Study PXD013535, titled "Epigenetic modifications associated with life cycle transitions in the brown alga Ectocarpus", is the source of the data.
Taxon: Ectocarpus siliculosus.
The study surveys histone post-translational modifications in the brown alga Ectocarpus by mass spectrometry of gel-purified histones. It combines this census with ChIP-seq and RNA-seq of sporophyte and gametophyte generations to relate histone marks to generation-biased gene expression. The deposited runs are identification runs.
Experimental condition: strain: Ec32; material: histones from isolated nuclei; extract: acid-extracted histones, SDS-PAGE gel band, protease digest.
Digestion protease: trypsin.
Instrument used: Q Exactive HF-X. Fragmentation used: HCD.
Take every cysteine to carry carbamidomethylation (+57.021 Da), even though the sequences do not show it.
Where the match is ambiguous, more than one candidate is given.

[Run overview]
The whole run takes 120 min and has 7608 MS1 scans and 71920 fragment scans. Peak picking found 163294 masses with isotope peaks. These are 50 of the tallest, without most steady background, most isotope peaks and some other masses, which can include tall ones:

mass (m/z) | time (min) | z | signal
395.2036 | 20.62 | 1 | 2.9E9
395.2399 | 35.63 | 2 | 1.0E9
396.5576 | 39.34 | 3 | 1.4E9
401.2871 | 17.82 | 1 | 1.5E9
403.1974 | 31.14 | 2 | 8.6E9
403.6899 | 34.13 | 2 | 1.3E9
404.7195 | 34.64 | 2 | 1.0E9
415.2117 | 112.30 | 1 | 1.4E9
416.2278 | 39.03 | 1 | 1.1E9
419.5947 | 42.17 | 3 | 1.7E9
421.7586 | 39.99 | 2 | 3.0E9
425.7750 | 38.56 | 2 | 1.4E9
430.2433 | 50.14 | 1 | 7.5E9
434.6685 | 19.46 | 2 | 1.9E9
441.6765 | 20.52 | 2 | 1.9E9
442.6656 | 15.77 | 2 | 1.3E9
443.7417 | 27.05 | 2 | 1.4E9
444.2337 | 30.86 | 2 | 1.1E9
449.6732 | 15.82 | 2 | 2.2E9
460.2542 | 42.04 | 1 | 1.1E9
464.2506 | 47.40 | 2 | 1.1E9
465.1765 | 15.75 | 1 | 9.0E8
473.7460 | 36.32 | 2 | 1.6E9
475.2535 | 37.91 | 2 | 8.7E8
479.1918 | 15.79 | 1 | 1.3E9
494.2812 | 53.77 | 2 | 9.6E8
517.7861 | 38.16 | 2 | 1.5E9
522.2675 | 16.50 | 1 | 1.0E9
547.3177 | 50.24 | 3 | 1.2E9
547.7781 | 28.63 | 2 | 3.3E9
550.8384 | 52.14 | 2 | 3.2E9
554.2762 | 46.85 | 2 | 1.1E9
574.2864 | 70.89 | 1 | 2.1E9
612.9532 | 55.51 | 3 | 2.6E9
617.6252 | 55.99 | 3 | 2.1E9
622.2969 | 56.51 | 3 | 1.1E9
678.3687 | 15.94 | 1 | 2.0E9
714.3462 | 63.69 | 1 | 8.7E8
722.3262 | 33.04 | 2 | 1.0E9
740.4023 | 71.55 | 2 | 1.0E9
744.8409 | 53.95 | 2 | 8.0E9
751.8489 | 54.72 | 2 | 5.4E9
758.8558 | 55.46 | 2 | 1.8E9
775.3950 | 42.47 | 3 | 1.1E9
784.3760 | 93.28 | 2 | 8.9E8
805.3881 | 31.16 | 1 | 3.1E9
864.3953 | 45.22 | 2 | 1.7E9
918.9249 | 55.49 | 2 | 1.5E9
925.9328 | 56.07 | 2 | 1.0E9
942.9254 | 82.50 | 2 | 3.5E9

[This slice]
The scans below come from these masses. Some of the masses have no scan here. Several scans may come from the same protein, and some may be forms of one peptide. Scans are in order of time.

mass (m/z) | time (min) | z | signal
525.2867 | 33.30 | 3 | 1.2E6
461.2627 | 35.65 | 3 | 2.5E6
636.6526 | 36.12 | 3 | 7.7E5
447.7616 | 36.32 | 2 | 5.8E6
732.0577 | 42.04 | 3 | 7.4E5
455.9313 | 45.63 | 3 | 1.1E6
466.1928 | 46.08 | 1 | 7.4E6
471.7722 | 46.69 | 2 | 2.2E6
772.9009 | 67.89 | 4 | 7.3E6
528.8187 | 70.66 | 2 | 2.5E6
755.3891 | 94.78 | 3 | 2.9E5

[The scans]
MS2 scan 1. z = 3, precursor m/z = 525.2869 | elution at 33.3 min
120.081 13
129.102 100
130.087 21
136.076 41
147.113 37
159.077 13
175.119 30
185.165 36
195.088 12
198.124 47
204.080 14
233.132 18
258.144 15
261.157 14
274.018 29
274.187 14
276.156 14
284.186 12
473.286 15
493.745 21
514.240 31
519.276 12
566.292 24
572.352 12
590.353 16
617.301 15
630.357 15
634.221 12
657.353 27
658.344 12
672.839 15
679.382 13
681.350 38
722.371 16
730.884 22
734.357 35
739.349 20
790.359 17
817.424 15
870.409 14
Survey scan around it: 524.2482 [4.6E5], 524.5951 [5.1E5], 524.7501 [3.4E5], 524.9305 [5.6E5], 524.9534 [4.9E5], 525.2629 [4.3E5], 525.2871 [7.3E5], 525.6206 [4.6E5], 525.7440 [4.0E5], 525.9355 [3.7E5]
Fragment assignments: y1+ (147.113); y2+ (276.156); y1-H2O+ (129.102); y1-NH3+ (130.087); y2-H2O+ (258.144); p-NH3+++ (519.276)
Peptide: KVIIGIDDKDAEEK at M+1
Assignment confidence: 0.60

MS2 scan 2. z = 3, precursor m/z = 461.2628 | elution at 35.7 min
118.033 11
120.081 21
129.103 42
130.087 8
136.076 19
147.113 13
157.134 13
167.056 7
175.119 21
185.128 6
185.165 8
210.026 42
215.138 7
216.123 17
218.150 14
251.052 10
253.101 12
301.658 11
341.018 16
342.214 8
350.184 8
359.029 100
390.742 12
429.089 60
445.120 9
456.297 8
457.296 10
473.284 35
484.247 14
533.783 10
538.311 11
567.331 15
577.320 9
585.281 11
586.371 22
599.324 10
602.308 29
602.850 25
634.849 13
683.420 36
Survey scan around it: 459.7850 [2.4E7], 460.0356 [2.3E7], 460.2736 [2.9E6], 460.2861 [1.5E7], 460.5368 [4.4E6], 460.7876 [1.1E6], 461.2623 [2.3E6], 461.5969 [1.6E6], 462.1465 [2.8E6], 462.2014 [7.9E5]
Fragment assignments: y1+ (175.119); y4+ (473.284); y5+ (586.371); y6+ (683.420); y6++ (342.214); y7++ (390.742); y10++ (599.324); y11++ (634.849); b2+ (185.128); b5+ (602.308); b5++ (301.658); b6++ (350.184); y10-CH4SO++ (567.331); y11-CH4SO++ (602.850); b5-CH4SO+ (538.311); b5-NH3+ (585.281); a2+ (157.134)
Peptide: LAM[Oxidation]RNPPIANLR
Assignment confidence: 0.99

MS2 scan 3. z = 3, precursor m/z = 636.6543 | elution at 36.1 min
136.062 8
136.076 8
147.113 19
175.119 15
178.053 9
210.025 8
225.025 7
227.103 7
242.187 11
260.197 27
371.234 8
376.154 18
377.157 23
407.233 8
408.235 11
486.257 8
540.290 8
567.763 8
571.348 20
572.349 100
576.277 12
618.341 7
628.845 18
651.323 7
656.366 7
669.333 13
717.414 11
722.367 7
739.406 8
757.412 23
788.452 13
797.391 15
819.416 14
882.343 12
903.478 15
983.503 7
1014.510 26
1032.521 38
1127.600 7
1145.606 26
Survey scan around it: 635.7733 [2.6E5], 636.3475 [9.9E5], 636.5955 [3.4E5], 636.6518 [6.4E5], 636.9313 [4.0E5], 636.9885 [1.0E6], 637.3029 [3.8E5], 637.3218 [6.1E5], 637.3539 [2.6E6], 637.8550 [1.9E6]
Fragment assignments: y1+ (175.119); y4+ (540.290); y5+ (669.333); y6+ (797.391); y9++ (576.277); b6+ (656.366); b7+ (757.412); b9+ (983.503); y5-H2O+ (651.323); y9-NH3++ (567.763); b7-H2O+ (739.406)
Peptide: KGLDELTPEQQEEVHR
Assignment confidence: 0.90
Likely co-fragmented peptide: KLEEAGASVELK/2 at m/z 637.35, with y1+ (147.113); b2+ (242.187); y2+ (260.197); y9+ (903.478); b10+ (1014.510); y10+ (1032.521); b11+ (1127.600); y11+ (1145.606)

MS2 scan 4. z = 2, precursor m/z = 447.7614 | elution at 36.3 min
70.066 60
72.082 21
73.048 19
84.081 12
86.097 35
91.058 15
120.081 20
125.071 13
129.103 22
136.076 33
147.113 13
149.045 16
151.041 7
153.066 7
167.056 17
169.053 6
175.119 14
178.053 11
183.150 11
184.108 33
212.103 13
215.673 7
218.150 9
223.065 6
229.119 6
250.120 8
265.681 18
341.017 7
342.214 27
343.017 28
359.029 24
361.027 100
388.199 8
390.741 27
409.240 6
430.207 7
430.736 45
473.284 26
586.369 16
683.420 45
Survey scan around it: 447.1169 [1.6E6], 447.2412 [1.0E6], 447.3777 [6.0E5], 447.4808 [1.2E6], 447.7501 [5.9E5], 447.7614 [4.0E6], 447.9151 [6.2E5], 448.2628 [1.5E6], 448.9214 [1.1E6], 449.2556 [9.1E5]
Against scan 2, the neutral mass is about 487.26 Da lighter. Shared peaks include that scan's y1+, y4+, y5+, y6+, y6++ and y7++.
Fragment assignments: y1+ (175.119); y4+ (473.284); y5+ (586.369); y6+ (683.420); y6++ (342.214); y7++ (390.741); b2+ (212.103); a2+ (184.108); immonium P (70.066); immonium L/I (86.097)
Peptide: NPPIANLR
Assignment confidence: 0.99

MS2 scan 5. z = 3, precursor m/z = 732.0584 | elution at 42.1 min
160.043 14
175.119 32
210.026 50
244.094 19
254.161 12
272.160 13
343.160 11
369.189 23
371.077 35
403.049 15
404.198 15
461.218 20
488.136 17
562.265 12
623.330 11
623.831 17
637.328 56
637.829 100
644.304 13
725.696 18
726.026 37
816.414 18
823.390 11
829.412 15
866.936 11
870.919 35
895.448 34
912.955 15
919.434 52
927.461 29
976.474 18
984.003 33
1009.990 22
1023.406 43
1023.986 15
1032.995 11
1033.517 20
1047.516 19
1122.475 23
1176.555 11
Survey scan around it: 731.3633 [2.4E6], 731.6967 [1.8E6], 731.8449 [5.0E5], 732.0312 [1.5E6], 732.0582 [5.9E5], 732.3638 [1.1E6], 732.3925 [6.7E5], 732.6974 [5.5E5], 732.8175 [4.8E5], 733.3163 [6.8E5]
Fragment assignments: y16++ (870.919); y17++ (927.461); y18++ (984.003); y19++ (1033.517)
Peptide: KVIIGIDDKDAEEKATSAYK
Assignment confidence: 0.60

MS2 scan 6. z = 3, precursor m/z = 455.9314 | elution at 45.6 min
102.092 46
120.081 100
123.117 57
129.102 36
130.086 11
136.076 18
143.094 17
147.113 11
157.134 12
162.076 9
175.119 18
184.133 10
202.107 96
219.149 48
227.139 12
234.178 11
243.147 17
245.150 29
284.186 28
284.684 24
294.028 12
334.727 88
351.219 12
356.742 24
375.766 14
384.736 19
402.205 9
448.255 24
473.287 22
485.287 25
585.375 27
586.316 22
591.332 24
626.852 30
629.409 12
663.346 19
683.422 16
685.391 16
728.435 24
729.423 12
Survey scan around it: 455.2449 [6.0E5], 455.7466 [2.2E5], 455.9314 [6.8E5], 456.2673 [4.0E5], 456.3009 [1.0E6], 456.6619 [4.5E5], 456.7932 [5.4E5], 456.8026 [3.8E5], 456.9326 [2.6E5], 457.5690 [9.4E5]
Relative to scan 2, the neutral mass is about 15.99 Da lighter. The peaks in common include that scan's y1+, y4+ and y6+. Shifted by that mass, divided by the ion's charge: scan 2's b5+ to 586.316, y10++ to 591.332, y11++ to 626.852.
Fragment assignments: y1+ (175.119); y4+ (473.287); y6+ (683.422); y10++ (591.332); y11++ (626.852); b5+ (586.316); a2+ (157.134)
Peptide: LAMRNPPIANLR
Assignment confidence: 0.90

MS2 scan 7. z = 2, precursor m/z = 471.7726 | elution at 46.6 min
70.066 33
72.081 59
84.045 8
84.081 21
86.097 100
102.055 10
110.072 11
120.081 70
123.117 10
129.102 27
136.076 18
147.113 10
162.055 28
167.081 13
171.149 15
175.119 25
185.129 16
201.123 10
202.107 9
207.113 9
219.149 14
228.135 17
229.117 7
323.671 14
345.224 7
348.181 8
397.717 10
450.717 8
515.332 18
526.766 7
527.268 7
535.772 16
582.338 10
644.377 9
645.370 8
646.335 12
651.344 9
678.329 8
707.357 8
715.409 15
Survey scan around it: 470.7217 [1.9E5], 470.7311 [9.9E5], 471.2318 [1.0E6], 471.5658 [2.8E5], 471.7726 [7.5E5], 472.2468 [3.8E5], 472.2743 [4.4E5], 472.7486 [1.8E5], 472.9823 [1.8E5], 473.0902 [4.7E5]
Fragment assignments: y1+ (175.119); y3+ (345.224); y5+ (515.332); y6+ (644.377); y7+ (715.409); b2+ (228.135); immonium V (72.081); immonium E-H2O (84.045); immonium L/I (86.097); immonium E (102.055)
Peptide: INAEAVLGR
Assignment confidence: 0.99

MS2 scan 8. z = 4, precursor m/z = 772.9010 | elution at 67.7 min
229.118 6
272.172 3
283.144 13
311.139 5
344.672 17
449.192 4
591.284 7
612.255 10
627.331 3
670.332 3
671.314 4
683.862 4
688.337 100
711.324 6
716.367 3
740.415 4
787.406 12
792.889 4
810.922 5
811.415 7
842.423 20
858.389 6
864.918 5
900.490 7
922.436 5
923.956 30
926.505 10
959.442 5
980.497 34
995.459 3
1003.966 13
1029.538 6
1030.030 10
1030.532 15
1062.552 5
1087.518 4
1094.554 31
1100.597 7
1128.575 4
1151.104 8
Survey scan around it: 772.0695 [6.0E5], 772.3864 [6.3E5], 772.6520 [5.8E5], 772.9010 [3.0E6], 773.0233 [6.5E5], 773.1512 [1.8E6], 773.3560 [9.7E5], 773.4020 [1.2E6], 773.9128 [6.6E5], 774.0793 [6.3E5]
Fragment assignments: no assignments
Peptide: no peptide assigned
Part of the spectrum fits: KPM[Oxidation]GLVLEEDERGNVYIVEIVPGSNASR/4 at m/z 772.65, with y6+ (591.284); y7+ (688.337); y8+ (787.406); y9+ (900.490); y10+ (1029.538)

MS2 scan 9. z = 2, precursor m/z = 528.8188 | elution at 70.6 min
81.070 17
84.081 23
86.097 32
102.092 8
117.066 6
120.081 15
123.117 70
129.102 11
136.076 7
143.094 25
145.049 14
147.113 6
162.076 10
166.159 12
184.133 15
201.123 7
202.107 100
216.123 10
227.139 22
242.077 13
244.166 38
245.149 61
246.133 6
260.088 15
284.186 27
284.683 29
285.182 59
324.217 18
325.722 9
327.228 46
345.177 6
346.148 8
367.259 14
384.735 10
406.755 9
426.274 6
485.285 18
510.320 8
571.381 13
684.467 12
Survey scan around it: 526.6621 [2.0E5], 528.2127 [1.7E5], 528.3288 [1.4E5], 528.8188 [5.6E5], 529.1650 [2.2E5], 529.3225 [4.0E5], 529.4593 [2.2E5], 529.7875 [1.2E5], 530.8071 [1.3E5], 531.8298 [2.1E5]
Fragment assignments: y1+ (147.113); y2+ (244.166); y5+ (571.381); y6+ (684.467); b3+ (260.088); y1-H2O+ (129.102); y2-NH3+ (227.139); b3-H2O+ (242.077); a2+ (117.066); immonium K-NH3 (84.081); immonium L/I (86.097)
Peptide: GSDLITLLPK
Assignment confidence: 0.99

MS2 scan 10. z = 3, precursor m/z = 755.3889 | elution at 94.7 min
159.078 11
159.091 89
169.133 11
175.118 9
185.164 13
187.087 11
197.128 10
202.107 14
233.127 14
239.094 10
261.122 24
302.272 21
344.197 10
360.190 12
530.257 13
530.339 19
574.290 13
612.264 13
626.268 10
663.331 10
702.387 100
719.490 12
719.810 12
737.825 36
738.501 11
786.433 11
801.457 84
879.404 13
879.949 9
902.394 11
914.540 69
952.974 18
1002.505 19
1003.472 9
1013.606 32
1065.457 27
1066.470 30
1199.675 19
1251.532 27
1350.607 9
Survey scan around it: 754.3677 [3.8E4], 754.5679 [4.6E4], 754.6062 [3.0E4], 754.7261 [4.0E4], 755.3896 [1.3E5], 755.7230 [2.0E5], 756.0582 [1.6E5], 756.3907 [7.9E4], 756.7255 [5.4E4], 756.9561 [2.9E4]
Fragment assignments: y4+ (530.339); y6+ (702.387); y7+ (801.457); y8+ (914.540); y9+ (1013.606); y10+ (1199.675); y16++ (952.974); y17++ (1002.505); b2+ (261.122); b3+ (360.190); b9+ (1065.457); b10+ (1251.532); b11+ (1350.607); a2+ (233.127); internal PV-CO (169.133); internal PV (197.128); internal PVF (344.197); internal PVFAD (530.257); immonium W (159.091)
Peptide: YPVFADEGWWVLVGDINRK
Assignment confidence: 0.99

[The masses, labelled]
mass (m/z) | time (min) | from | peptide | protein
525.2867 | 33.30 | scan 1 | KVIIGIDDKDAEEK at M+1 (uncertain) | Uncharacterized protein (D7FP54), if the peptide is right
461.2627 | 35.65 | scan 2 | LAM[Oxidation]RNPPIANLR | Uncharacterized protein (D7FP54)
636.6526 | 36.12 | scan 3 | KGLDELTPEQQEEVHR | DnaJ-like/ Sec63 translocase subunit (D7G5A7)
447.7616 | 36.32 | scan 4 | NPPIANLR | Uncharacterized protein (D7FP54)
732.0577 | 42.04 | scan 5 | KVIIGIDDKDAEEKATSAYK (uncertain) | Uncharacterized protein (D7FP54), if the peptide is right
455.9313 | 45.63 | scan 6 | LAMRNPPIANLR | Uncharacterized protein (D7FP54)
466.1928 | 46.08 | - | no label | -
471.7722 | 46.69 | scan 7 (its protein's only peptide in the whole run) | INAEAVLGR | MSRA (rests on one peptide)
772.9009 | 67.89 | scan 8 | no label | -
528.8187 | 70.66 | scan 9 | GSDLITLLPK | Uncharacterized protein (D7FP54)
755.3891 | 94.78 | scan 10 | YPVFADEGWWVLVGDINRK | DnaJ-like/ Sec63 translocase subunit (D7G5A7)

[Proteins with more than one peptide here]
- Scans 2, 4, 6 and 9: 3 peptides of Uncharacterized protein (Esi_0185_0055, D7FP54). These scans cover residues 149-160 and 224-233 of its 235 residues. Scans 1 and 5 may belong here too.
- Scans 3 and 10: 2 peptides of DnaJ-like/ Sec63 translocase subunit (Esi_0063_0098, D7G5A7). These scans cover residues 410-425 and 478-496 of its 623 residues.